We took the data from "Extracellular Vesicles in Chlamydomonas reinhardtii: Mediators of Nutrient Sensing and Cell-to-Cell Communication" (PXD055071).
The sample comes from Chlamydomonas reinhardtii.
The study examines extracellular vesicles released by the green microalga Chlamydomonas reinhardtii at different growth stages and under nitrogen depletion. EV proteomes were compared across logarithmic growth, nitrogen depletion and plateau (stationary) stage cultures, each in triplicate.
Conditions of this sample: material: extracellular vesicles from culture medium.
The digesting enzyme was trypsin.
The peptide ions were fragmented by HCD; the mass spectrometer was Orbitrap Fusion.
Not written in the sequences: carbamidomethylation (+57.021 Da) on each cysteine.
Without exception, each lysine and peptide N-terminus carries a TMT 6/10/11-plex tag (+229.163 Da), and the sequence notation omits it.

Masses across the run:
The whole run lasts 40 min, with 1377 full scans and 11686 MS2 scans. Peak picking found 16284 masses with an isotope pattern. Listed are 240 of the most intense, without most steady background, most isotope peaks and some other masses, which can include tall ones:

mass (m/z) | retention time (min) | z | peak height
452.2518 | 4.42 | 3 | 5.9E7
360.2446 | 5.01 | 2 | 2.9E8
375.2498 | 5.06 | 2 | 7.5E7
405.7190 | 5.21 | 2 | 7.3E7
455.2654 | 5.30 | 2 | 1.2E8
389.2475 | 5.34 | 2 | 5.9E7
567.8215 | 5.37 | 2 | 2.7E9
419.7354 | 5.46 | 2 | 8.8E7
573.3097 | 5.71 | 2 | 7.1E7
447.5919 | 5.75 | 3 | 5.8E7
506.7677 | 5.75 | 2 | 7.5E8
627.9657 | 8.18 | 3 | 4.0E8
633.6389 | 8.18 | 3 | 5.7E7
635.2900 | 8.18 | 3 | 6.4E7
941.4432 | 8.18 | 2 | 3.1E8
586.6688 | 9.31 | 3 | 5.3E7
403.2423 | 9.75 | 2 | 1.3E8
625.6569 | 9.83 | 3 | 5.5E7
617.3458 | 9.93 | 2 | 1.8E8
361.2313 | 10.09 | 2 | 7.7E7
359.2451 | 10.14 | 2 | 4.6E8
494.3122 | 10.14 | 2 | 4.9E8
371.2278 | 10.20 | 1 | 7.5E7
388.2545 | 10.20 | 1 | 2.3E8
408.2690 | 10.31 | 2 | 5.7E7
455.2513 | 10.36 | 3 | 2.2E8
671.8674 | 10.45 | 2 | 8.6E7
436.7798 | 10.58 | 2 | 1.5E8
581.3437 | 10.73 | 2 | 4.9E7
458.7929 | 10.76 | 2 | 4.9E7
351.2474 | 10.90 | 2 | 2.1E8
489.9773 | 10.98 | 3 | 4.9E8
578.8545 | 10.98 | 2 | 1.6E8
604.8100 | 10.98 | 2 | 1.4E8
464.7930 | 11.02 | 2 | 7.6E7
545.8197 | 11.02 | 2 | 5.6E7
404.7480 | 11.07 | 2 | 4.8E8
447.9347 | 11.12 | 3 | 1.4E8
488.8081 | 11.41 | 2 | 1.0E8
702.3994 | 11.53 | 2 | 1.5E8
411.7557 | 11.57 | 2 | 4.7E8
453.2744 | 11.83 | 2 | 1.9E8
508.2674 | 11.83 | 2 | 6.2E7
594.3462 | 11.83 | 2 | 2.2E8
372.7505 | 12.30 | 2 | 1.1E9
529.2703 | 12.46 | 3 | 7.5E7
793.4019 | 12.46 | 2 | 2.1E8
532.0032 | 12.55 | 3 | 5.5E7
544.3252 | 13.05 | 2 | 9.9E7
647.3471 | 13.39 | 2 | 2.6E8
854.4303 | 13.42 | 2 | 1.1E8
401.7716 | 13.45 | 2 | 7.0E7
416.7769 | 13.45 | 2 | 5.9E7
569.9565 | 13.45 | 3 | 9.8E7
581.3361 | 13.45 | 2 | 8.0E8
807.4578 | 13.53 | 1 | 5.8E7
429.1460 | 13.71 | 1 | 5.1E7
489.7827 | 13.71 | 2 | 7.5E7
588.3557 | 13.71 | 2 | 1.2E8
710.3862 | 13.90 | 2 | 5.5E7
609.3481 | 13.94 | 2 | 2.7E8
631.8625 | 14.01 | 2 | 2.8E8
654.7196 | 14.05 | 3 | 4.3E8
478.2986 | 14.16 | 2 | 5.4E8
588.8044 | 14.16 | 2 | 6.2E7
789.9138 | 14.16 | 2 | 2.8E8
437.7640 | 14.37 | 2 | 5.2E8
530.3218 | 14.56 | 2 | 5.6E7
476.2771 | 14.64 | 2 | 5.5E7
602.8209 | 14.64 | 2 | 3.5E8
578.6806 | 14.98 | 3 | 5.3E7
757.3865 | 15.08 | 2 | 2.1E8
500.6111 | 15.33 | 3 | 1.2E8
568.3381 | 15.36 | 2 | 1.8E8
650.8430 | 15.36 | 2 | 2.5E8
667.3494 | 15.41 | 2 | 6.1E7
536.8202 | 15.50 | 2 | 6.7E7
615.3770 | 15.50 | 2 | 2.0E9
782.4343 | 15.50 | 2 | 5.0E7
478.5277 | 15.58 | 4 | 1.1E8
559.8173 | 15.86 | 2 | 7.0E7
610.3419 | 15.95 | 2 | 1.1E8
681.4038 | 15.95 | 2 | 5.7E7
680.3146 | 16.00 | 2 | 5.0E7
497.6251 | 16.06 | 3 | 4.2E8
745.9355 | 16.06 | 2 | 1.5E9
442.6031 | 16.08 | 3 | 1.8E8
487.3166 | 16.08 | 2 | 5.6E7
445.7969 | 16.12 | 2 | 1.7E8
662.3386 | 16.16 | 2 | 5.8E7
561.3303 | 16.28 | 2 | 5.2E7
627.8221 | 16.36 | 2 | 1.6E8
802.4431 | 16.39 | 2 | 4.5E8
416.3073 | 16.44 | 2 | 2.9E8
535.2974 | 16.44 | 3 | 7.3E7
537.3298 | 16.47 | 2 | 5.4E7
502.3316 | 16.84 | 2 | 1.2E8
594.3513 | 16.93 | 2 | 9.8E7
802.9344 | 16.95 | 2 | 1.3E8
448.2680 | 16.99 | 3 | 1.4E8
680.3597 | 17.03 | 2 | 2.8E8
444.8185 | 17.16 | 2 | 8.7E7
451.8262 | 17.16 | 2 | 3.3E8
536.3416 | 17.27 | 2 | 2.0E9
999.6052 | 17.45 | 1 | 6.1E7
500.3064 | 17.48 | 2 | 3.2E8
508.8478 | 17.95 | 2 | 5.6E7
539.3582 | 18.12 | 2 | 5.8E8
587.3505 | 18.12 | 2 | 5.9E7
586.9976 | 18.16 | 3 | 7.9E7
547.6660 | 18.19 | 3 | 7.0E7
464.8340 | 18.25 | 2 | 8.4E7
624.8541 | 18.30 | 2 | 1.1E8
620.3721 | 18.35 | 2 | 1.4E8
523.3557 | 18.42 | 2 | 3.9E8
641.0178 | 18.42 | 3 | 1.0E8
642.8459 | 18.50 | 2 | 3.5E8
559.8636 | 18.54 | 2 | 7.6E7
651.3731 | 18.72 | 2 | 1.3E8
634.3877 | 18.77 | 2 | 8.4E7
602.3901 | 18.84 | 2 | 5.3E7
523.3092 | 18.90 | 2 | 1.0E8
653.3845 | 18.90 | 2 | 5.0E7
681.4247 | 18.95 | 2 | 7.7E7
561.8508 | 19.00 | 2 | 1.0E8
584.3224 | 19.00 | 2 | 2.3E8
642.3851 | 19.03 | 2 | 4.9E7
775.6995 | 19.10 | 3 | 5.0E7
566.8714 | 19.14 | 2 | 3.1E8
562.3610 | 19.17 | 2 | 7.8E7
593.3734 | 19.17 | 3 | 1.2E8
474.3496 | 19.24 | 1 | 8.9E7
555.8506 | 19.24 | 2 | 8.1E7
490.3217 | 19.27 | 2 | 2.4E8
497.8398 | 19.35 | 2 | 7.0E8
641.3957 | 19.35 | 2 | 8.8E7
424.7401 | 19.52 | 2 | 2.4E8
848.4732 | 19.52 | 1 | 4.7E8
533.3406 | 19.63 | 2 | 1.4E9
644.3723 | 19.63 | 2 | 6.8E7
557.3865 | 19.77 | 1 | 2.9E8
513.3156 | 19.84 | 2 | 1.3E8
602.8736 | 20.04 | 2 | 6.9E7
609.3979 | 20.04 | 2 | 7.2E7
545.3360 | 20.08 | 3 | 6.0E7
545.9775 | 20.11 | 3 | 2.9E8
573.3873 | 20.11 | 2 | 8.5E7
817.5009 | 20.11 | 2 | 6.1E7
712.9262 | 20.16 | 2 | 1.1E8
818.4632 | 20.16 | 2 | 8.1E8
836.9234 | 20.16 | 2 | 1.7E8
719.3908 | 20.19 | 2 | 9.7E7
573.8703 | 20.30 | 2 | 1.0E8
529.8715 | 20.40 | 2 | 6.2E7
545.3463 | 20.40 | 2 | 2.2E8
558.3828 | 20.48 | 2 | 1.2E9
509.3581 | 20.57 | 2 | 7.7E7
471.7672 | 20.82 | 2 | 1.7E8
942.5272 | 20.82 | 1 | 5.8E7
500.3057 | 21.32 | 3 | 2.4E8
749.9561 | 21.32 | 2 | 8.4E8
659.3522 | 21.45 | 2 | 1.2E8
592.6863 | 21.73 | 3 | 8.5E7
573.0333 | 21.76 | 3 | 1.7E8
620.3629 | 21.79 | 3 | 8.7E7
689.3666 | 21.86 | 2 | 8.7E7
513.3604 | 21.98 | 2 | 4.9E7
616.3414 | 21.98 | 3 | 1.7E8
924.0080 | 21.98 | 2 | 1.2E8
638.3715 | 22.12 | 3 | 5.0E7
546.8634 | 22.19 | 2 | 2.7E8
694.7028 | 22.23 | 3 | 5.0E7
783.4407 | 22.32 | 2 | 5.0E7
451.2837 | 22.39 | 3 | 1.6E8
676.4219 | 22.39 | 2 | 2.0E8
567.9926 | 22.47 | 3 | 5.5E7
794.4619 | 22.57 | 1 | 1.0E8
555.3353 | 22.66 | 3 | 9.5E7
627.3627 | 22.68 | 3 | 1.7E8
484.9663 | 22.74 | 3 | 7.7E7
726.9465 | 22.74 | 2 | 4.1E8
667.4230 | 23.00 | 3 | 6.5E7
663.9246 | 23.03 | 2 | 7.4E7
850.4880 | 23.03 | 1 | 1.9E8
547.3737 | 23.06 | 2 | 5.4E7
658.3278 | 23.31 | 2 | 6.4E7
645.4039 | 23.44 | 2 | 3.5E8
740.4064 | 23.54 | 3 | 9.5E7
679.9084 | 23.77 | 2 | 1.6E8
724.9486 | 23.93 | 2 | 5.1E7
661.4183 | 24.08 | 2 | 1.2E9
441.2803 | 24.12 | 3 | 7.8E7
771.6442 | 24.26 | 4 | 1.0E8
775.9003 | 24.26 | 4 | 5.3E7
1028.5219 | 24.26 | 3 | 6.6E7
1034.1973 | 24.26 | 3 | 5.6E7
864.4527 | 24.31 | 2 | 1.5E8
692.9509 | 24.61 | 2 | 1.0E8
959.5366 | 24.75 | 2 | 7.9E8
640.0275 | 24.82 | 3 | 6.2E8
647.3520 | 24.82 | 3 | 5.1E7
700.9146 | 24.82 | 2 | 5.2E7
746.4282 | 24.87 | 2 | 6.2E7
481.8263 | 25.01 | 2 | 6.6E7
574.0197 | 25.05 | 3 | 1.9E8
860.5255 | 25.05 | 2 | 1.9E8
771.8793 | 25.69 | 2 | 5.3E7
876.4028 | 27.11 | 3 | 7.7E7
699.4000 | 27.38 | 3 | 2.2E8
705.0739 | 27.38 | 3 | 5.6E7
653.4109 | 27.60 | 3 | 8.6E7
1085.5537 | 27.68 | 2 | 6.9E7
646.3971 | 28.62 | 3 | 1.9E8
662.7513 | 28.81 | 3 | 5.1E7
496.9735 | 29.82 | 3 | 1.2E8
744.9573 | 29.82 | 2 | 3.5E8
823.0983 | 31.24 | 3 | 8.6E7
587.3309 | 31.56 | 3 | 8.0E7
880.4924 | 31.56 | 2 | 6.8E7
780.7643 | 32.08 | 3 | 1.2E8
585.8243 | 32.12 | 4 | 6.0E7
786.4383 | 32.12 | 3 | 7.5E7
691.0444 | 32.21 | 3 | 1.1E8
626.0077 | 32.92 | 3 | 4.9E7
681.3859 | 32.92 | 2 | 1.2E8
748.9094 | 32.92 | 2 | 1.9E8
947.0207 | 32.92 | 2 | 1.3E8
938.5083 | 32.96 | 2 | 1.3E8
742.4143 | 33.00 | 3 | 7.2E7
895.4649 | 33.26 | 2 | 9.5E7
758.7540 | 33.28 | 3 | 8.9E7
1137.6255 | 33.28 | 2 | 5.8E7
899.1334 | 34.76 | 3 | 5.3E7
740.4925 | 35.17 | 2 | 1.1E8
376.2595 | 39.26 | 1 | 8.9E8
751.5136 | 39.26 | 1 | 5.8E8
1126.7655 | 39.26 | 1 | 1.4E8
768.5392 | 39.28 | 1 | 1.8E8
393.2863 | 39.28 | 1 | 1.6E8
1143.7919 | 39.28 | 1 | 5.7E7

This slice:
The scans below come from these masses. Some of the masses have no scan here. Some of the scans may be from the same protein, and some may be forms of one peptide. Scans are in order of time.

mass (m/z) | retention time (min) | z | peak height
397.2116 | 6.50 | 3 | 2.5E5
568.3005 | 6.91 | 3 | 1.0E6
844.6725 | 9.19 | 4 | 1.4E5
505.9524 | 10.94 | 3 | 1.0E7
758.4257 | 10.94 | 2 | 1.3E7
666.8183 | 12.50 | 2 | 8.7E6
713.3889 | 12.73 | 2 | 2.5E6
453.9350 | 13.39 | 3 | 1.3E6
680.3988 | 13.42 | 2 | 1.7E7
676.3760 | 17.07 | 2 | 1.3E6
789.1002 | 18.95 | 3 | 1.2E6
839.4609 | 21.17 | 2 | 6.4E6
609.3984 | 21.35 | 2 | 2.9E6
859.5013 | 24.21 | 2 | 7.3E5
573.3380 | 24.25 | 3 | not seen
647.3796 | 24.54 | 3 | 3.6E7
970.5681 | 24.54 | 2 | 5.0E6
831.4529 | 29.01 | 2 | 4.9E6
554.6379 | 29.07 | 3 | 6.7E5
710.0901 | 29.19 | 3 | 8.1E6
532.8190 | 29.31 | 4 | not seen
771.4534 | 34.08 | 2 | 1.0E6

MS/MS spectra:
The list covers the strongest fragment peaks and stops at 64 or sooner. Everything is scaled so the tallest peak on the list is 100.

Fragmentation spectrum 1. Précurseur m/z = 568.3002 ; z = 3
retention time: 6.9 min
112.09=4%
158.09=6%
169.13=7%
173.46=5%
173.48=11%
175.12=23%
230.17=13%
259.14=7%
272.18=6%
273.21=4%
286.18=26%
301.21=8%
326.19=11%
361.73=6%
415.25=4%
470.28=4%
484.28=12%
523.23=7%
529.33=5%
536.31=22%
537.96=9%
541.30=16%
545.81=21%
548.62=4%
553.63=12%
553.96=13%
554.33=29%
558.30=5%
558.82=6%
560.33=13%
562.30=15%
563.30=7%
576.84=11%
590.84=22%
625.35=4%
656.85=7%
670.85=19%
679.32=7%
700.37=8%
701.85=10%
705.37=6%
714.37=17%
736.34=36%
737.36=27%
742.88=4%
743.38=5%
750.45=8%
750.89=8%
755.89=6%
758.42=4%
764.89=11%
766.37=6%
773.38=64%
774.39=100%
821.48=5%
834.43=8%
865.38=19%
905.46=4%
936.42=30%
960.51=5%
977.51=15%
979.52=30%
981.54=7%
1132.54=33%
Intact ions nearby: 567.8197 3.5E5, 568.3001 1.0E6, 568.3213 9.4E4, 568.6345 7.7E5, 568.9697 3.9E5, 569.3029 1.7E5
Candidate: AGGRPVAEGGVCSTR
Certainty: very high, 99%
From: EF-hand domain-containing protein (CHLRE_01g040850v5, A0A2K3E7D7)
Annotated peaks: imm. R-NH3 (112.09) | y1-NH3 (158.09) | y1 (175.12) | tag ion (230.17) | y2-NH3 (259.14) | a1 (273.21) | b4++ (286.18) | b1 (301.21) | b5-NH3++ (326.19) | b3 (415.25) | b8++ (484.28) | y4 (523.23) | b10++ (541.30) | b4-NH3 (554.33) | prec-H2O+++ (562.30) | b11++ (590.84) | b12++ (670.85) | y6 (679.32) | y14++ (701.85) | b13-H2O++ (705.37) | b13++ (714.37) | y7 (736.34) | b6-NH3 (750.45) | b14-H2O++ (755.89) | b14++ (764.89) | b7-NH3 (821.48) | y8 (865.38) | y9 (936.42) | y11 (1132.54)

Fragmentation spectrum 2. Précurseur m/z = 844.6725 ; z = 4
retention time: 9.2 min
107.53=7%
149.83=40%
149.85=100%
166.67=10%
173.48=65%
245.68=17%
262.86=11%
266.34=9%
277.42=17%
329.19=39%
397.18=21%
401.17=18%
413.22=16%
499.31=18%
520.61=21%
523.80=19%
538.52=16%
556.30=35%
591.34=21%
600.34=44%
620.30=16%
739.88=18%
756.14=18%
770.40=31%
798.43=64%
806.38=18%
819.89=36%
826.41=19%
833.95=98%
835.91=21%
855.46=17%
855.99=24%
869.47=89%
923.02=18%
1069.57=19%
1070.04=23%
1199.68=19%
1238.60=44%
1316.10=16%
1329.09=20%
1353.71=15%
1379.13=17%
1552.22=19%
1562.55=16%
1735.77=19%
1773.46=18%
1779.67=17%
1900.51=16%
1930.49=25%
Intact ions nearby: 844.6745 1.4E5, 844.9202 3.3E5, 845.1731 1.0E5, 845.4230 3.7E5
Candidate: NKPEQGSPGQNAAPSTDPDQQGQQQPGR
Certainty: high, 90%
From: PhoD-like phosphatase domain-containing protein (CHLRE_03g190900v5, A0A2K3DYB4)
Annotated peaks: y3 (329.19) | internal PGQN (397.18) | internal PSTD (401.17) | b7-H2O++ (591.34) | b7++ (600.34) | y7 (770.40) | b11++ (798.43) | y15++ (819.89) | b12++ (833.95) | b13++ (869.47) | b7 (1199.68) | y11 (1238.60) | y26-H2O++ (1329.09)

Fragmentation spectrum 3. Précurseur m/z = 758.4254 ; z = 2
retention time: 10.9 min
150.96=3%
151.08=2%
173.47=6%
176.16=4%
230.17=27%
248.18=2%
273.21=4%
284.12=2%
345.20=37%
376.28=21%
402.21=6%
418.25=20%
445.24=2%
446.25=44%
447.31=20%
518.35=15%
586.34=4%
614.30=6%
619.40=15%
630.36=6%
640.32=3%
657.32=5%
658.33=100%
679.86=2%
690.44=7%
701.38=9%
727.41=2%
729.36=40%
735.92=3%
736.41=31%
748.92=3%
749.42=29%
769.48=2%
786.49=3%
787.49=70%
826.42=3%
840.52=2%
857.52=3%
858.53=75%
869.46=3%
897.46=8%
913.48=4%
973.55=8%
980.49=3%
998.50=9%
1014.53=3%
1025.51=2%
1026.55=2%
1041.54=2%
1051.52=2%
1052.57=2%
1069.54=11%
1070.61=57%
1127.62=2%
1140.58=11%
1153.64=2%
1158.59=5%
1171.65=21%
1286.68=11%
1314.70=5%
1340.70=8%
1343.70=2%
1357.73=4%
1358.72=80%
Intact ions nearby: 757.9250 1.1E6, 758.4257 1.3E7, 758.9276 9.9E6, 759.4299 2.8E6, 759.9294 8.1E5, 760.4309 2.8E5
Candidate: DTPDAPATAAK
Certainty: very high, 99%
From: Uncharacterized protein (CHLRE_17g713350v5, A8JDE3)
Annotated peaks: tag ion (230.17) | internal PDA (284.12) | b1 (345.20) | y1 (376.28) | a2 (418.25) | b2 (446.25) | y2 (447.31) | y3 (518.35) | y4 (619.40) | b4-H2O (640.32) | b4 (658.33) | y5 (690.44) | b5 (729.36) | prec-H2O++ (749.42) | y6-H2O (769.48) | y6 (787.49) | b6 (826.42) | y7-H2O (840.52) | y7 (858.53) | a7 (869.46) | b7 (897.46) | y8 (973.55) | b8-H2O (980.49) | b8 (998.50) | b9-H2O (1051.52) | b9 (1069.54) | y9 (1070.61) | b10 (1140.58) | y10-H2O (1153.64) | y10 (1171.65)

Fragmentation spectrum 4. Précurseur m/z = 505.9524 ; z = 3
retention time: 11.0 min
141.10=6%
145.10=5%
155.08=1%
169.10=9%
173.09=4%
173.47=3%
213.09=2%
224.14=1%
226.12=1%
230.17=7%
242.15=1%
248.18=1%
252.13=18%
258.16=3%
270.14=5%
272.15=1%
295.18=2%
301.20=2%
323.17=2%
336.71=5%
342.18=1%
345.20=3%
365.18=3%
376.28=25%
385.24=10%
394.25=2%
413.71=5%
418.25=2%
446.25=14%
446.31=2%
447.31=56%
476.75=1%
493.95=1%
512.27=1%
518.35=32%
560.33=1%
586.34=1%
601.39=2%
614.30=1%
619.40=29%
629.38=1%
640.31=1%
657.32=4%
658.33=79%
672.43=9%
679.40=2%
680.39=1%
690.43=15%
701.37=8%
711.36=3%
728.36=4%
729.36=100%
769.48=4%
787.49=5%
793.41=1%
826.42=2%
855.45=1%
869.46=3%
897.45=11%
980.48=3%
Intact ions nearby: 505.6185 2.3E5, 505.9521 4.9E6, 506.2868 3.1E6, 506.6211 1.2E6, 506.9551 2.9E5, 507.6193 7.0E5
Same neutral mass as scan 3, in a different charge state and at about the same time. The peaks in common include scan 3's b6, b7, y1, y2, y3, y4, y5 and y6.
Candidate: DTPDAPATAAK
Certainty: very high, 99%
From: Uncharacterized protein (CHLRE_17g713350v5, A8JDE3)
Annotated peaks: internal AP-CO (141.10) | internal AT-CO (145.10) | internal AT-H2O (155.08) | internal AP (169.10) | internal AT (173.09) | internal PD (213.09) | tag ion (230.17) | internal PAT-H2O (252.13) | internal PAT (270.14) | y4-H2O++ (301.20) | y5-H2O++ (336.71) | b1 (345.20) | y1 (376.28) | y6-H2O++ (385.24) | y6++ (394.25) | a2 (418.25) | b2 (446.25) | y2 (447.31) | y3 (518.35) | y4-H2O (601.39) | y4 (619.40) | b4-H2O (640.31) | b4 (658.33) | y5-H2O (672.43) | y5 (690.43) | a5 (701.37) | b5-H2O (711.36) | b5 (729.36) | y6-H2O (769.48) | y6 (787.49) | b6 (826.42) | b7 (897.45) | b8-H2O (980.48)

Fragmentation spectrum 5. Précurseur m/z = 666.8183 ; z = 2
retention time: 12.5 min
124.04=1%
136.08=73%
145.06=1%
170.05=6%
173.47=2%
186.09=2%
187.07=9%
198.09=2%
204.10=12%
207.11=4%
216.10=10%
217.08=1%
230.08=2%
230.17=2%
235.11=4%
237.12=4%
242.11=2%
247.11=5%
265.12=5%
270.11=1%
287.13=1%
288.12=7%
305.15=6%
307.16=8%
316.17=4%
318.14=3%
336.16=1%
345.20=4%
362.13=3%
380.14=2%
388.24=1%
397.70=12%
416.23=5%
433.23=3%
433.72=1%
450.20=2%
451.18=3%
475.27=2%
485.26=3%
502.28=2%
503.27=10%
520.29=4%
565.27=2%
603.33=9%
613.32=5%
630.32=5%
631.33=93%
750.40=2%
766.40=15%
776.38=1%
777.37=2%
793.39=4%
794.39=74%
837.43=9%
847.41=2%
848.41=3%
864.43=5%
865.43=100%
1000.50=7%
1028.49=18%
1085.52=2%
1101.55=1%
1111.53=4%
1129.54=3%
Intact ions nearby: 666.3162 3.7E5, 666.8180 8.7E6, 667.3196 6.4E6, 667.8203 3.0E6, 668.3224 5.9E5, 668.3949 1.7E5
Candidate: DASQYAYTNA
Certainty: very high, 99%
From: Uncharacterized protein (CHLRE_02g103300v5, A0A2K3E2F5)
Annotated peaks: imm. Y (136.08) | y2-H2O (186.09) | y2-NH3 (187.07) | internal SQ-H2O (198.09) | y2 (204.10) | internal YA-CO (207.11) | internal SQ (216.10) | tag ion (230.17) | internal YA (235.11) | internal YT-CO (237.12) | internal YT-H2O (247.11) | internal YT (265.12) | y3-H2O (287.13) | y3-NH3 (288.12) | y3 (305.15) | internal AYT-H2O (318.14) | internal AYT (336.16) | b1 (345.20) | a2 (388.24) | b2 (416.23) | y4-H2O (450.20) | y4-NH3 (451.18) | a3 (475.27) | b3-H2O (485.26) | b3 (503.27) | a4 (603.33) | b4-H2O (613.32) | b4 (631.33) | a5 (766.40) | b5-H2O (776.38) | b5-NH3 (777.37) | b5 (794.39) | a6 (837.43) | b6-H2O (847.41) | b6-NH3 (848.41) | b6 (865.43) | a7 (1000.50) | b7 (1028.49) | b8-H2O (1111.53) | b8 (1129.54)

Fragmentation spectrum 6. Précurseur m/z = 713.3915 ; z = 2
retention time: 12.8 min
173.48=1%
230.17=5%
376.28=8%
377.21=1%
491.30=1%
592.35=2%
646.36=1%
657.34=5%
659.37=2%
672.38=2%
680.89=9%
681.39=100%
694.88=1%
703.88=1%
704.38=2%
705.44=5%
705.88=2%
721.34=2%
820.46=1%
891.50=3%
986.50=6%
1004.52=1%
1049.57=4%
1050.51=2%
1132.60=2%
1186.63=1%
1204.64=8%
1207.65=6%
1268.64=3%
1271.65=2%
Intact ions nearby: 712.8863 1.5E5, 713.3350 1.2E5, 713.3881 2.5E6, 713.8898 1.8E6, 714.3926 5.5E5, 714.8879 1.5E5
Candidate: M[Oxidation]GTADLTDK
Certainty: high, 90%
From: 4-hydroxy-4-methyl-2-oxoglutarate aldolase (CHLRE_13g578150v5, A0A2K3D0A3)
Annotated peaks: tag ion (230.17) | y1 (376.28) | b1 (377.21) | y2 (491.30) | y3 (592.35) | b5-CH4SO (657.34) | prec-CH4SO++ (681.39) | prec-H2O++ (704.38) | y4 (705.44) | b5 (721.34) | y5 (820.46) | y6 (891.50) | b8-CH4SO (986.50) | y8 (1049.57)

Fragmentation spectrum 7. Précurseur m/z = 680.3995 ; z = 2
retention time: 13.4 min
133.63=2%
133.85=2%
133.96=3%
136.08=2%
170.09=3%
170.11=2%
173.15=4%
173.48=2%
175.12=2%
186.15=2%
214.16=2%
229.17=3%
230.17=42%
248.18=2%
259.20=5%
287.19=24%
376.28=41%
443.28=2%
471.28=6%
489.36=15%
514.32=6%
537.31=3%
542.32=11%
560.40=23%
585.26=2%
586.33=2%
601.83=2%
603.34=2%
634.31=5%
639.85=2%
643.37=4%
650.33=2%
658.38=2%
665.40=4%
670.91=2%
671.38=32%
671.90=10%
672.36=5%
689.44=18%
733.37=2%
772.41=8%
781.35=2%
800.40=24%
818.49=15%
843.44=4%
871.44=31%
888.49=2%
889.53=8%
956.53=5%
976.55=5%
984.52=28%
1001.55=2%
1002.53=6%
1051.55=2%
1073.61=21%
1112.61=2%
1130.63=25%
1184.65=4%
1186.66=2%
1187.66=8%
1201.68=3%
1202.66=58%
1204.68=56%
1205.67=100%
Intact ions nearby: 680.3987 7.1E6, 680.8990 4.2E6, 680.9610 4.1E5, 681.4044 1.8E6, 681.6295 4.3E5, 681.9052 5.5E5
Candidate: GPSAEEAIK
Certainty: very high, 99%
From: CBS domain-containing protein (CHLRE_12g528000v5, A8J5B8)
Annotated peaks: tag ion (230.17) | a1 (259.20) | b1 (287.19) | y1 (376.28) | a3 (443.28) | b3 (471.28) | y2 (489.36) | a4 (514.32) | y8++ (537.31) | b4 (542.32) | y3 (560.40) | y4 (689.44) | a6 (772.41) | b6 (800.40) | y5 (818.49) | a7 (843.44) | b7 (871.44) | y6 (889.53) | a8 (956.53) | y7 (976.55) | b8 (984.52) | y8 (1073.61)

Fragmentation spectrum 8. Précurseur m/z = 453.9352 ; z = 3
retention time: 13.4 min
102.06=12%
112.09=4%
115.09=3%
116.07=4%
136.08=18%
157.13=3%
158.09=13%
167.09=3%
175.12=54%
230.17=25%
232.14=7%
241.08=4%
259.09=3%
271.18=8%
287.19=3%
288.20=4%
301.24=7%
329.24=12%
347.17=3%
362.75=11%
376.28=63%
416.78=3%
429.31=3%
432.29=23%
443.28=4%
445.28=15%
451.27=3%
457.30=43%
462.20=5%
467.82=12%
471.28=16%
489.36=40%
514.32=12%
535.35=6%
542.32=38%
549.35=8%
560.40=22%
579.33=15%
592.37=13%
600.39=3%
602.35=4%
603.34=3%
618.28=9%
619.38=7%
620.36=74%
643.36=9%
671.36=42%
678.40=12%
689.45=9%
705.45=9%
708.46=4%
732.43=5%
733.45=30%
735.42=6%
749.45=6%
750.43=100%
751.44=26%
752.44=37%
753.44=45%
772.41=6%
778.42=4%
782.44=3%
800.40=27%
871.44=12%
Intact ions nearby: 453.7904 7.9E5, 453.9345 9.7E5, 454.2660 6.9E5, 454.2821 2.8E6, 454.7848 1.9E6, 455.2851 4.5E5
The same neutral mass as scan 7, in a different charge state and at about the same time. The peaks in common include scan 7's b3, b4, b6, b7, y1, y2, y3 and y4.
Candidate: GPSAEEAIK
Certainty: very high, 99%
From: CBS domain-containing protein (CHLRE_12g528000v5, A8J5B8)
Annotated peaks: imm. E (102.06) | tag ion (230.17) | b1 (287.19) | y1 (376.28) | a3 (443.28) | b3 (471.28) | y2 (489.36) | a4 (514.32) | b4 (542.32) | y3 (560.40) | a5 (643.36) | b5 (671.36) | y4 (689.45) | a6 (772.41) | b6 (800.40) | b7 (871.44)

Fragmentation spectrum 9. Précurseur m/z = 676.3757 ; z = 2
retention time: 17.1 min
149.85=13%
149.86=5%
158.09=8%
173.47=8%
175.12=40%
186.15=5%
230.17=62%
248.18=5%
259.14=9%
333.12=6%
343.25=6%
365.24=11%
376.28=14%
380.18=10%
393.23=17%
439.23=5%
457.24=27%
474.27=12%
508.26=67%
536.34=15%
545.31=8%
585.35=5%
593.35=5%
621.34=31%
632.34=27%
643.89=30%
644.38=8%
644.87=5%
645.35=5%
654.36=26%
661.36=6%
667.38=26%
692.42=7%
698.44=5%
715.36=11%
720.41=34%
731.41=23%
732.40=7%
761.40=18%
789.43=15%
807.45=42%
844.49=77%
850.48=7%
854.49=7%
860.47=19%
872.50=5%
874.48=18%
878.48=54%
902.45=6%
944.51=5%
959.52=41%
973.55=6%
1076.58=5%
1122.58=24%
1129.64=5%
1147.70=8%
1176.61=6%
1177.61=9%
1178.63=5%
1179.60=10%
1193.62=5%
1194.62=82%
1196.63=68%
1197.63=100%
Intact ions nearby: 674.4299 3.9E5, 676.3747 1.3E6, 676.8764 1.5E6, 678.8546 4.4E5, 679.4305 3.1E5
Candidate: YDLVSAPTTR
Certainty: very high, 99%
From: Uncharacterized protein (CHLRE_03g199759v5, A8JBN8)
Annotated peaks: y1-NH3 (158.09) | y1 (175.12) | tag ion (230.17) | y2-NH3 (259.14) | a1 (365.24) | b1 (393.23) | y4-NH3 (457.24) | y4 (474.27) | b2 (508.26) | y5 (545.31) | a3 (593.35) | b3 (621.34) | y6 (632.34) | prec-H2O++ (667.38) | a4 (692.42) | b4 (720.41) | y7 (731.41) | b5 (807.45) | y8 (844.49) | a6 (850.48) | b6-H2O (860.47) | b6 (878.48) | y9 (959.52) | b8 (1076.58)

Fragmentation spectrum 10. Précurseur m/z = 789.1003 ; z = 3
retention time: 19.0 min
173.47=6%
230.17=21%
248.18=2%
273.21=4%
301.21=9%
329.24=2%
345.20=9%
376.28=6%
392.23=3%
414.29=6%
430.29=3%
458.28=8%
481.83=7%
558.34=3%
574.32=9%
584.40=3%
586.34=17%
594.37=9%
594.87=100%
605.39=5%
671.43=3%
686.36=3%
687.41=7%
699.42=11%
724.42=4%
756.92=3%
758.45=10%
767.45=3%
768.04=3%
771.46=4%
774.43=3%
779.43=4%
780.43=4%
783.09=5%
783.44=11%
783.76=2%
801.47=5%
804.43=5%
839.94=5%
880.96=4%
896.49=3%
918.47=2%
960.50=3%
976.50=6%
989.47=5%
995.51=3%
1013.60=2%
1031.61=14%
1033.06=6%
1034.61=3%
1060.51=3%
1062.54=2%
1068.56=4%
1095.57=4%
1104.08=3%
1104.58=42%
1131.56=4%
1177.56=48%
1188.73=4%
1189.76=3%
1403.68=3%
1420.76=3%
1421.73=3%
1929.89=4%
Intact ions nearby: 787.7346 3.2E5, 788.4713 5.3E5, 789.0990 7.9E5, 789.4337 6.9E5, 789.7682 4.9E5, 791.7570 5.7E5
Candidate: ALCLACGSDPEKGTAK
Certainty: very high, 99%
From: Uncharacterized protein (CHLRE_17g713350v5, A8JDE3)
Annotated peaks: tag ion (230.17) | a1 (273.21) | b1 (301.21) | y1 (376.28) | b2 (414.29) | y2-NH3 (430.29) | y5++ (481.83) | b3 (574.32) | y7++ (594.87) | y4 (605.39) | b4 (687.41) | y10++ (724.42) | b5 (758.45) | prec-H2O+++ (783.09) | prec-NH3+++ (783.44) | y11++ (804.43) | y12++ (839.94) | b12++ (880.96) | y13++ (896.49) | b6 (918.47) | y14++ (976.50) | b15++ (995.51) | y15++ (1033.06) | b8 (1062.54) | b9 (1177.56) | y7 (1188.73)

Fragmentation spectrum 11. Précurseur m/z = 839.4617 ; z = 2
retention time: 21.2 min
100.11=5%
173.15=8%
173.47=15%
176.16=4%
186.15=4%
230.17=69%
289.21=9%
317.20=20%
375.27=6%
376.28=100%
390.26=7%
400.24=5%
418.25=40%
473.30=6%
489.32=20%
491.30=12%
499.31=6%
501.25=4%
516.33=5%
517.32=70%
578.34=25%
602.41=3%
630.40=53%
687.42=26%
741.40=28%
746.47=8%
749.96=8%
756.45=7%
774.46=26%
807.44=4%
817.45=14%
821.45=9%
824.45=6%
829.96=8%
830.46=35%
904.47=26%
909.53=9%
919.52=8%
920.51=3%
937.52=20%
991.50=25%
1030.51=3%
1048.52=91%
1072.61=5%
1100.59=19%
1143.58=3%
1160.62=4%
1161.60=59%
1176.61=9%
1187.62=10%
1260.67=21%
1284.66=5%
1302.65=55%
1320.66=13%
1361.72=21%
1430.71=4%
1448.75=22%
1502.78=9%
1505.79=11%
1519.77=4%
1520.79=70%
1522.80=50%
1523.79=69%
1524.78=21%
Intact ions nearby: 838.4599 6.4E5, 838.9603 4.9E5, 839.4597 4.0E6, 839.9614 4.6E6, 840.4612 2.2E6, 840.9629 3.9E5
Candidate: STVLGSYYSDK
Certainty: very high, 99%
From: Uncharacterized protein (CHLRE_03g205473v5, A0A2K3DZT0)
Annotated peaks: tag ion (230.17) | a1 (289.21) | b1 (317.20) | y1 (376.28) | a2 (390.26) | b2-H2O (400.24) | b2 (418.25) | y2-H2O (473.30) | a3 (489.32) | y2 (491.30) | b3-H2O (499.31) | b3 (517.32) | y3 (578.34) | b4 (630.40) | b5 (687.42) | y4 (741.40) | b6-H2O (756.45) | b6 (774.46) | prec-H2O++ (830.46) | y5 (904.47) | a7 (909.53) | b7-H2O (919.52) | b7 (937.52) | y6 (991.50) | y7-H2O (1030.51) | y7 (1048.52) | b8 (1100.59) | y8 (1161.60) | b9 (1187.62) | y9 (1260.67) | b10 (1302.65) | y10 (1361.72)

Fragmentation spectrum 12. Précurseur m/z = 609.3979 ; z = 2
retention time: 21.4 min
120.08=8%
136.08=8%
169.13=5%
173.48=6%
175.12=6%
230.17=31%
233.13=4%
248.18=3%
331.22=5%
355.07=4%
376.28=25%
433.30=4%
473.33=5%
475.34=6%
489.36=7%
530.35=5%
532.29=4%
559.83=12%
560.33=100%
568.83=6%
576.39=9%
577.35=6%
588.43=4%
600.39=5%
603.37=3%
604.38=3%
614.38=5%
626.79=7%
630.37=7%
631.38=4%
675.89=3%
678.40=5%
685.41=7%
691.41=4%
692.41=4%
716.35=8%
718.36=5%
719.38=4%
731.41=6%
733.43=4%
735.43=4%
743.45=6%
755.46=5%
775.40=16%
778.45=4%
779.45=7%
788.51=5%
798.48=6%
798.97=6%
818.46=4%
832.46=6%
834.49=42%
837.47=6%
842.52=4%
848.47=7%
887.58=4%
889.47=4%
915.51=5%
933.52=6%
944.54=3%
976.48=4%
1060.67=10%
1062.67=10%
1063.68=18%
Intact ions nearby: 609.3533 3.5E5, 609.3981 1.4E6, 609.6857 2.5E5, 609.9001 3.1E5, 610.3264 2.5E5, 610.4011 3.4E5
Candidate: TVAELVK
Certainty: high, 90%
From: Polyprotein of EF-Ts, chloroplastic (PETs, A8J637)
Annotated peaks: tag ion (230.17) | b1 (331.22) | y1 (376.28) | a3 (473.33) | y2 (475.34) | y3 (588.43) | prec-H2O++ (600.39) | b4 (630.37) | b5 (743.45) | y5 (788.51) | b6 (842.52) | y6 (887.58)

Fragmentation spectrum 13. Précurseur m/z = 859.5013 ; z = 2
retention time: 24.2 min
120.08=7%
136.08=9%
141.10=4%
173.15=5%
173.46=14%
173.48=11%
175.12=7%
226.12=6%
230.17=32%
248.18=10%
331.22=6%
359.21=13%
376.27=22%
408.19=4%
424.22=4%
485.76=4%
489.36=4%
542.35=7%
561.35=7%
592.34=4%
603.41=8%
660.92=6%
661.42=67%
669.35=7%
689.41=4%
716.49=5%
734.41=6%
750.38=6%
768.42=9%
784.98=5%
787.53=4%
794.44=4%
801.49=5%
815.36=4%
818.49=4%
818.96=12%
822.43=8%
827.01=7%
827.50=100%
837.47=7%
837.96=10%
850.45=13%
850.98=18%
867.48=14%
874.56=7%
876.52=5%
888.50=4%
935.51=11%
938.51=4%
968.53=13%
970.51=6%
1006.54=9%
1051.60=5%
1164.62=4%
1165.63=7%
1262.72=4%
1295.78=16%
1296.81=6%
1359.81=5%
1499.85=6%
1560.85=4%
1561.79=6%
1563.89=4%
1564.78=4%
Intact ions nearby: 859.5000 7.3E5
Candidate: EPM[Oxidation]QLSAINIK
Certainty: high, 90%
From: Uncharacterized protein (CHLRE_02g103300v5, A0A2K3E2F5)
Annotated peaks: tag ion (230.17) | a1 (331.22) | b1 (359.21) | y1 (376.27) | y2 (489.36) | y3 (603.41) | y4 (716.49) | y5 (787.53) | prec-CH4SO++ (827.50) | prec-NH3++ (850.98) | b6-CH4SO (867.48) | y6 (874.56) | b8-CH4SO (1051.60) | y9 (1262.72) | y10 (1359.81)

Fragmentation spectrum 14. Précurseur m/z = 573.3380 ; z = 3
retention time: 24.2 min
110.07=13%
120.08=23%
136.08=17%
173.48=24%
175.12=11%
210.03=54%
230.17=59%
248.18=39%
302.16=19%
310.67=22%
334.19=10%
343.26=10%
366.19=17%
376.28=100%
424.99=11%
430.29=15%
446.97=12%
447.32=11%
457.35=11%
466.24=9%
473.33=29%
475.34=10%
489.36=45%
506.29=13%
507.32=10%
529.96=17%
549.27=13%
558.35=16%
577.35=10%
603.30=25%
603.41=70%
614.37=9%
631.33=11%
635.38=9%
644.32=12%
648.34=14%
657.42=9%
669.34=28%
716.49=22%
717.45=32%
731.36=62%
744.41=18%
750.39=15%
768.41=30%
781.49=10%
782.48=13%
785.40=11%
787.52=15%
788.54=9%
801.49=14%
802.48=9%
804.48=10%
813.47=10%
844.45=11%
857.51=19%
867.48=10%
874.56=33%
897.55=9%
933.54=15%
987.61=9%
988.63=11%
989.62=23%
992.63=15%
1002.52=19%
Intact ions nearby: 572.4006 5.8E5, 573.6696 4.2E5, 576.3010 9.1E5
Same neutral mass as scan 13, in a different charge state and at about the same time. Shared peaks include scan 13's y1, y2, y3, y4, y5 and y6.
Candidate: EPM[Oxidation]QLSAINIK
Certainty: very high, 99%
From: Uncharacterized protein (CHLRE_02g103300v5, A0A2K3E2F5)
Annotated peaks: tag ion (230.17) | y1 (376.28) | y2 (489.36) | y8++ (558.35) | b3 (603.30) | y3 (603.41) | internal PM[Oxidation]QLSA (644.32) | y4 (716.49) | b4 (731.36) | y5 (787.52) | b5 (844.45) | b6-CH4SO (867.48) | y6 (874.56) | b7 (1002.52)

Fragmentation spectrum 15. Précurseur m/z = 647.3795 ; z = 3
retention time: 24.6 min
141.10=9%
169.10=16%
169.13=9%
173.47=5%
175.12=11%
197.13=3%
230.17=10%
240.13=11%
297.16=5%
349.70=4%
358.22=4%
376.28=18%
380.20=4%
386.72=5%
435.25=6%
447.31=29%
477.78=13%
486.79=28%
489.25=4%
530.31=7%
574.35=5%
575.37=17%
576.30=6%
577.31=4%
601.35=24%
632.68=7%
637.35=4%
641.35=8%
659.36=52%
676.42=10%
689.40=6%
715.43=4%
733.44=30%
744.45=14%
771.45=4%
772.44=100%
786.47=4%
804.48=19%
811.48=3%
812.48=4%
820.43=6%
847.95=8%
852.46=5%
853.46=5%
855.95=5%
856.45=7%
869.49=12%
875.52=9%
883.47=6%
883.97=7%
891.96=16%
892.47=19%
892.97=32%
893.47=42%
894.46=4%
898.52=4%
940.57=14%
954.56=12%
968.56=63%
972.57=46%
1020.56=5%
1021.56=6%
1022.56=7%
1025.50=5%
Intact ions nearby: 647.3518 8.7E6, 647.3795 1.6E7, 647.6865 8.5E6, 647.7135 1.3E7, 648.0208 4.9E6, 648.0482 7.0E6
Candidate: DSGIGLPVPAAGTQAK
Certainty: very high, 99%
From: Uncharacterized protein (CHLRE_02g103300v5, A0A2K3E2F5)
Annotated peaks: internal PA-CO (141.10) | internal PA (169.10) | internal PV-CO (169.13) | internal PV (197.13) | tag ion (230.17) | internal PAA (240.13) | internal PAAG (297.16) | y5-H2O++ (358.22) | y1 (376.28) | y2 (447.31) | y8-H2O++ (477.78) | y8++ (486.79) | b3 (489.25) | y3 (575.37) | b5-H2O (641.35) | b5 (659.36) | y4 (676.42) | y5-H2O (715.43) | y5 (733.44) | a6 (744.45) | b6 (772.44) | y6-H2O (786.47) | y6 (804.48) | b7 (869.49) | y7 (875.52) | a8 (940.57) | y8-H2O (954.56) | b8 (968.56) | y8 (972.57)

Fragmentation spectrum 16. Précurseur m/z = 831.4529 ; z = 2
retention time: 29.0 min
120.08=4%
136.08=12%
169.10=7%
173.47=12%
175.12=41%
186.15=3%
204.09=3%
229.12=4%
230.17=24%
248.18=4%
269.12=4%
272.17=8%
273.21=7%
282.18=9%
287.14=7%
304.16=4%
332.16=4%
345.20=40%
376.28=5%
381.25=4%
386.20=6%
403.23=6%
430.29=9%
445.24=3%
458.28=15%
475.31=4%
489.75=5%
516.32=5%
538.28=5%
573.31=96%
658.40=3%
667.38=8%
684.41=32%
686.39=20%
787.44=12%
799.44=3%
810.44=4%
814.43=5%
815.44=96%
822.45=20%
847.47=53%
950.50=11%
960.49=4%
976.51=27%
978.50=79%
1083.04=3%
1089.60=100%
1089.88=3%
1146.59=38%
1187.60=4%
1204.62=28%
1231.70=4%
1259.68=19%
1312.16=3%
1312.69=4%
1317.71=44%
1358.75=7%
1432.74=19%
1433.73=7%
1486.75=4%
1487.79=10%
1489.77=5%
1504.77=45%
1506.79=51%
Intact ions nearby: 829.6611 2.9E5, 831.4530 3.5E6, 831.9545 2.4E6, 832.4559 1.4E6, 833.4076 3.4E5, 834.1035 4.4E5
Candidate: DLDLEYPALVER
Certainty: very high, 99%
From: EF-hand domain-containing protein (CHLRE_01g040850v5, A0A2K3E7D7)
Annotated peaks: imm. Y (136.08) | internal PA (169.10) | y1 (175.12) | internal LD (229.12) | tag ion (230.17) | internal PAL (282.18) | y2-NH3 (287.14) | y2 (304.16) | internal YPA (332.16) | b1 (345.20) | internal PALV (381.25) | y3-NH3 (386.20) | y3 (403.23) | a2 (430.29) | b2 (458.28) | y4 (516.32) | b3 (573.31) | a4 (658.40) | y6-NH3 (667.38) | y6 (684.41) | b4 (686.39) | a5 (787.44) | b5 (815.44) | prec-H2O++ (822.45) | y7 (847.47) | a6 (950.50) | b6-H2O (960.49) | y8 (976.51) | b6 (978.50) | y9 (1089.60) | b8 (1146.59) | y10-NH3 (1187.60) | y10 (1204.62) | b9 (1259.68) | y11 (1317.71) | b10 (1358.75) | b11 (1487.79)

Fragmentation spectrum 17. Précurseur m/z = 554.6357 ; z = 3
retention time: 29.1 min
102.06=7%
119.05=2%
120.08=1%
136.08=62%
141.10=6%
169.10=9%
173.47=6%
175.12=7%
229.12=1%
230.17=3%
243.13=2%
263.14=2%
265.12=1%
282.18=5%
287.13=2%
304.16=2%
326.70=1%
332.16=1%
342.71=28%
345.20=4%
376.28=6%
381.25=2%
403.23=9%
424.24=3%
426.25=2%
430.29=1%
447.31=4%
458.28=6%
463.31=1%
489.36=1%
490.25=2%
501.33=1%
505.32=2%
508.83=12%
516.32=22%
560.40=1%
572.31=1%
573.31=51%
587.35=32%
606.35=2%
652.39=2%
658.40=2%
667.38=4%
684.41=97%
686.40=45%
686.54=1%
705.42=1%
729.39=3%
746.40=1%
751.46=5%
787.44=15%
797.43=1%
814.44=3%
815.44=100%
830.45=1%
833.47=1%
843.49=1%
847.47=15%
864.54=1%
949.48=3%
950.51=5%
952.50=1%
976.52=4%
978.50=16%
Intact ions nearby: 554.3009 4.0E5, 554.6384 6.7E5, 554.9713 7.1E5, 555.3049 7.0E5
The same neutral mass as scan 16, at another charge and at about the same time. Recurring here: scan 16's b6, y1, y2, y3, y4, y6, y7 and y8.
Candidate: DLDLEYPALVER
Certainty: very high, 99%
From: EF-hand domain-containing protein (CHLRE_01g040850v5, A0A2K3E7D7)
Annotated peaks: imm. E (102.06) | imm. Y (136.08) | internal PA-CO (141.10) | internal PA (169.10) | y1 (175.12) | internal LD (229.12) | tag ion (230.17) | internal LE (243.13) | internal PAL (282.18) | y2-NH3 (287.13) | y2 (304.16) | internal YPA (332.16) | y6++ (342.71) | b1 (345.20) | internal PALV (381.25) | y3 (403.23) | y7++ (424.24) | a2 (430.29) | b2 (458.28) | y4 (516.32) | b3 (573.31) | y5 (587.35) | a4 (658.40) | y6-NH3 (667.38) | y6 (684.41) | b4 (686.40) | a5 (787.44) | b5-H2O (797.43) | b5 (815.44) | y7-NH3 (830.45) | y7 (847.47) | a6 (950.51) | y8 (976.52) | b6 (978.50)

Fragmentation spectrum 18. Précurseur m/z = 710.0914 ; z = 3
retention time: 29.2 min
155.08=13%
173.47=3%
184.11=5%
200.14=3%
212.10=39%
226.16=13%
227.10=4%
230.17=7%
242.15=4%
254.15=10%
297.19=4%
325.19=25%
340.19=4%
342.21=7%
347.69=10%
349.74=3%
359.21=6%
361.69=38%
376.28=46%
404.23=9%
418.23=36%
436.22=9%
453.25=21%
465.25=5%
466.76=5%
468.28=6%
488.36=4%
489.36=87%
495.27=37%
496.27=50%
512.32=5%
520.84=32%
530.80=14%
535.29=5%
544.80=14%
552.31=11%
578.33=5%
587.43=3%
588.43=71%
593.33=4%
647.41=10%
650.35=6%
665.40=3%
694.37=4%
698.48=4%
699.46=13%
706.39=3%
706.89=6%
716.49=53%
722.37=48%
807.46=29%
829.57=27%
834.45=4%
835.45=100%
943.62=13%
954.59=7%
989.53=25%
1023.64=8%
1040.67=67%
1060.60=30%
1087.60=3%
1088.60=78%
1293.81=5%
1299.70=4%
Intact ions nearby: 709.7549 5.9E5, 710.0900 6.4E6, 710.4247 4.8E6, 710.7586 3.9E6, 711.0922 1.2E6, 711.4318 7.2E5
Candidate: EHPEIPGVPNLQVIK
Certainty: very high, 99%
From: Plectin/eS10 N-terminal domain-containing protein (CHLRE_09g411100v5, A8J4Q3)
Annotated peaks: internal PG (155.08) | internal PN-CO (184.11) | internal PN (212.10) | internal PE (227.10) | tag ion (230.17) | internal LQ (242.15) | internal PGV (254.15) | internal PNL (325.19) | internal PEI (340.19) | b1 (359.21) | b4++ (361.69) | y1 (376.28) | b5++ (418.23) | internal PNLQ (453.25) | internal PGVPN (465.25) | b6++ (466.76) | a2 (468.28) | y2 (489.36) | b7++ (495.27) | b2 (496.27) | y7-NH3++ (512.32) | y7++ (520.84) | b8++ (544.80) | internal PNLQV (552.31) | internal PGVPNL (578.33) | y3 (588.43) | b3 (593.33) | y10++ (647.41) | b10++ (650.35) | internal PNLQVI (665.40) | a4 (694.37) | y4-NH3 (699.46) | b11++ (706.89) | y4 (716.49) | b4 (722.37) | a5 (807.46) | y5 (829.57) | b5 (835.45) | y6 (943.62) | b7 (989.53) | y7-NH3 (1023.64) | y7 (1040.67) | a8 (1060.60) | b8 (1088.60) | y10 (1293.81) | b10 (1299.70)

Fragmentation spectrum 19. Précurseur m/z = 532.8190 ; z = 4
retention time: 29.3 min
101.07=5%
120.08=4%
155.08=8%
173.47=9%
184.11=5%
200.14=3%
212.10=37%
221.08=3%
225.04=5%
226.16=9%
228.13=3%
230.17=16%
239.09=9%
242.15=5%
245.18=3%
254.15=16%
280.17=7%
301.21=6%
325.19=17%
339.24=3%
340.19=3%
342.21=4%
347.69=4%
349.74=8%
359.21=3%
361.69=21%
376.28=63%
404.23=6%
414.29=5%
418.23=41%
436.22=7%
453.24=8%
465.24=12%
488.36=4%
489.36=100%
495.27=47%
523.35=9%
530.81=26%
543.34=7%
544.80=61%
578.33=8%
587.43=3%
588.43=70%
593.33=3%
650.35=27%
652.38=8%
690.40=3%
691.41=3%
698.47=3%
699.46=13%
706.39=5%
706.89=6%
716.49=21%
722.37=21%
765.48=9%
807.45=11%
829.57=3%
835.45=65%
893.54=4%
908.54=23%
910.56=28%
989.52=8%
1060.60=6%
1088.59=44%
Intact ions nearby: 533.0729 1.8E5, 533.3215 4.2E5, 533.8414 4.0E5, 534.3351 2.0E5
The same neutral mass as scan 18, in a different charge state and at about the same time. The peaks in common include scan 18's b8++, b10++, b11++, y1, y2, y3, y4 and y5.
Candidate: EHPEIPGVPNLQVIK
Certainty: very high, 99%
From: Plectin/eS10 N-terminal domain-containing protein (CHLRE_09g411100v5, A8J4Q3)
Annotated peaks: imm. Q (101.07) | internal PG (155.08) | internal PN-CO (184.11) | internal NL-CO (200.14) | internal PN (212.10) | internal NL (228.13) | tag ion (230.17) | internal LQ (242.15) | y2++ (245.18) | internal PGV (254.15) | internal PNL (325.19) | internal PEI (340.19) | b1 (359.21) | b4++ (361.69) | y1 (376.28) | b5++ (418.23) | internal PNLQ (453.24) | internal PGVPN (465.24) | y2 (489.36) | b7++ (495.27) | b8++ (544.80) | internal PGVPNL (578.33) | y3 (588.43) | b3 (593.33) | b10++ (650.35) | y4-H2O (698.47) | y4-NH3 (699.46) | b11++ (706.89) | y4 (716.49) | b4 (722.37) | a5 (807.45) | y5 (829.57) | b5 (835.45) | b7 (989.52) | a8 (1060.60) | b8 (1088.59)

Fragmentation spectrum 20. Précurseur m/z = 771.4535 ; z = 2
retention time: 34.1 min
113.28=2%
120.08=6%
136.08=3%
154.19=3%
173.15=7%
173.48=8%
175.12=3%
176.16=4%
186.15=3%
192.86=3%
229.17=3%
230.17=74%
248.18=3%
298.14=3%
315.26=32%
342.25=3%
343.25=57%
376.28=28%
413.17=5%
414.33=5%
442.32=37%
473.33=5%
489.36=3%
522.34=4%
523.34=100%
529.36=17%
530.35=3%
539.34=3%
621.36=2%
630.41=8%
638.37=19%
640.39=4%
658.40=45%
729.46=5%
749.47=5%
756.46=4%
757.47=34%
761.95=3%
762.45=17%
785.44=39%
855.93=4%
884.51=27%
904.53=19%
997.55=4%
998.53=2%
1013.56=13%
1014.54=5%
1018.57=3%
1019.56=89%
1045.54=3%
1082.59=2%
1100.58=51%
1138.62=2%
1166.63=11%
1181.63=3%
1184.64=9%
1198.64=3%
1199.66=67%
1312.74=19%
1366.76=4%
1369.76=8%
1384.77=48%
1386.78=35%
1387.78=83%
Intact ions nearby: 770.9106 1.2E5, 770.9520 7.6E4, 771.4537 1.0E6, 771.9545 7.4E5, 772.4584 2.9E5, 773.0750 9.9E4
Candidate: IVSEVFDFK
Certainty: very high, 99%
From: PsbP C-terminal domain-containing protein (CHLRE_07g328200v5, A8IHH9)
Annotated peaks: imm. F (120.08) | tag ion (230.17) | a1 (315.26) | b1 (343.25) | y1 (376.28) | a2 (414.33) | b2 (442.32) | y2 (523.34) | b3 (529.36) | a4 (630.41) | y3 (638.37) | b4-H2O (640.39) | b4 (658.40) | b5 (757.47) | prec-H2O++ (762.45) | y4 (785.44) | y5 (884.51) | b6 (904.53) | y6 (1013.56) | b7 (1019.56) | y7 (1100.58) | b8 (1166.63) | y8 (1199.66)

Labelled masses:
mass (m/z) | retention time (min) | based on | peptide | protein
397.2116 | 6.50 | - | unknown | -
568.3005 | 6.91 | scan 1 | AGGRPVAEGGVCSTR | EF-hand domain-containing protein (A0A2K3E7D7)
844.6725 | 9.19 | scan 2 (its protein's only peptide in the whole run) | NKPEQGSPGQNAAPSTDPDQQGQQQPGR | PhoD-like phosphatase domain-containing protein (A0A2K3DYB4) (rests on one peptide)
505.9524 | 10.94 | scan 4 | DTPDAPATAAK | Uncharacterized protein (A8JDE3)
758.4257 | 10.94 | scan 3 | DTPDAPATAAK | Uncharacterized protein (A8JDE3)
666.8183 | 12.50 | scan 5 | DASQYAYTNA | Uncharacterized protein (A0A2K3E2F5)
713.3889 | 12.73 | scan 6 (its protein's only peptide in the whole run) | M[Oxidation]GTADLTDK | 4-hydroxy-4-methyl-2-oxoglutarate aldolase (A0A2K3D0A3) (rests on one peptide)
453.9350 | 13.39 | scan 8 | GPSAEEAIK | CBS domain-containing protein (A8J5B8)
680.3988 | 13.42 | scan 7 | GPSAEEAIK | CBS domain-containing protein (A8J5B8)
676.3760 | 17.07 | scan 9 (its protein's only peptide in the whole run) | YDLVSAPTTR | Uncharacterized protein (A8JBN8) (rests on one peptide)
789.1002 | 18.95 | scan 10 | ALCLACGSDPEKGTAK | Uncharacterized protein (A8JDE3)
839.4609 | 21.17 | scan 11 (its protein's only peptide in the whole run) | STVLGSYYSDK | Uncharacterized protein (A0A2K3DZT0) (rests on one peptide)
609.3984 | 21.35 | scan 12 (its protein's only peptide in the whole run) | TVAELVK | PETs (rests on one peptide)
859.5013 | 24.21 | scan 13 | EPM[Oxidation]QLSAINIK | Uncharacterized protein (A0A2K3E2F5)
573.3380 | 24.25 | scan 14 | EPM[Oxidation]QLSAINIK | Uncharacterized protein (A0A2K3E2F5)
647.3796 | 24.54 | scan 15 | DSGIGLPVPAAGTQAK | Uncharacterized protein (A0A2K3E2F5)
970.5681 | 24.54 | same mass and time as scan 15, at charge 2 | DSGIGLPVPAAGTQAK | Uncharacterized protein (A0A2K3E2F5)
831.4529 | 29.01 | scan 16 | DLDLEYPALVER | EF-hand domain-containing protein (A0A2K3E7D7)
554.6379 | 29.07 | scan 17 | DLDLEYPALVER | EF-hand domain-containing protein (A0A2K3E7D7)
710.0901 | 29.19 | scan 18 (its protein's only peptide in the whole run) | EHPEIPGVPNLQVIK | Plectin/eS10 N-terminal domain-containing protein (A8J4Q3) (rests on one peptide)
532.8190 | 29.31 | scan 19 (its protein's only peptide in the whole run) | EHPEIPGVPNLQVIK | Plectin/eS10 N-terminal domain-containing protein (A8J4Q3) (rests on one peptide)
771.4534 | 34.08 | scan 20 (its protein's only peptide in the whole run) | IVSEVFDFK | PsbP C-terminal domain-containing protein (A8IHH9) (rests on one peptide)

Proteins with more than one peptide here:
- Scans 1, 16 and 17: 2 peptides of EF-hand domain-containing protein (CHLRE_01g040850v5, A0A2K3E7D7). These scans cover residues 975-989 and 1350-1361 of its 2022 residues.
- Scans 3, 4 and 10: 2 peptides of Uncharacterized protein (CHLRE_17g713350v5, A8JDE3). These scans cover residues 236-251 and 327-337 of its 553 residues.
- Scans 5, 13, 14 and 15: 3 peptides of Uncharacterized protein (CHLRE_02g103300v5, A0A2K3E2F5). These scans cover residues 497-507, 562-577 and 622-631 of its 631 residues.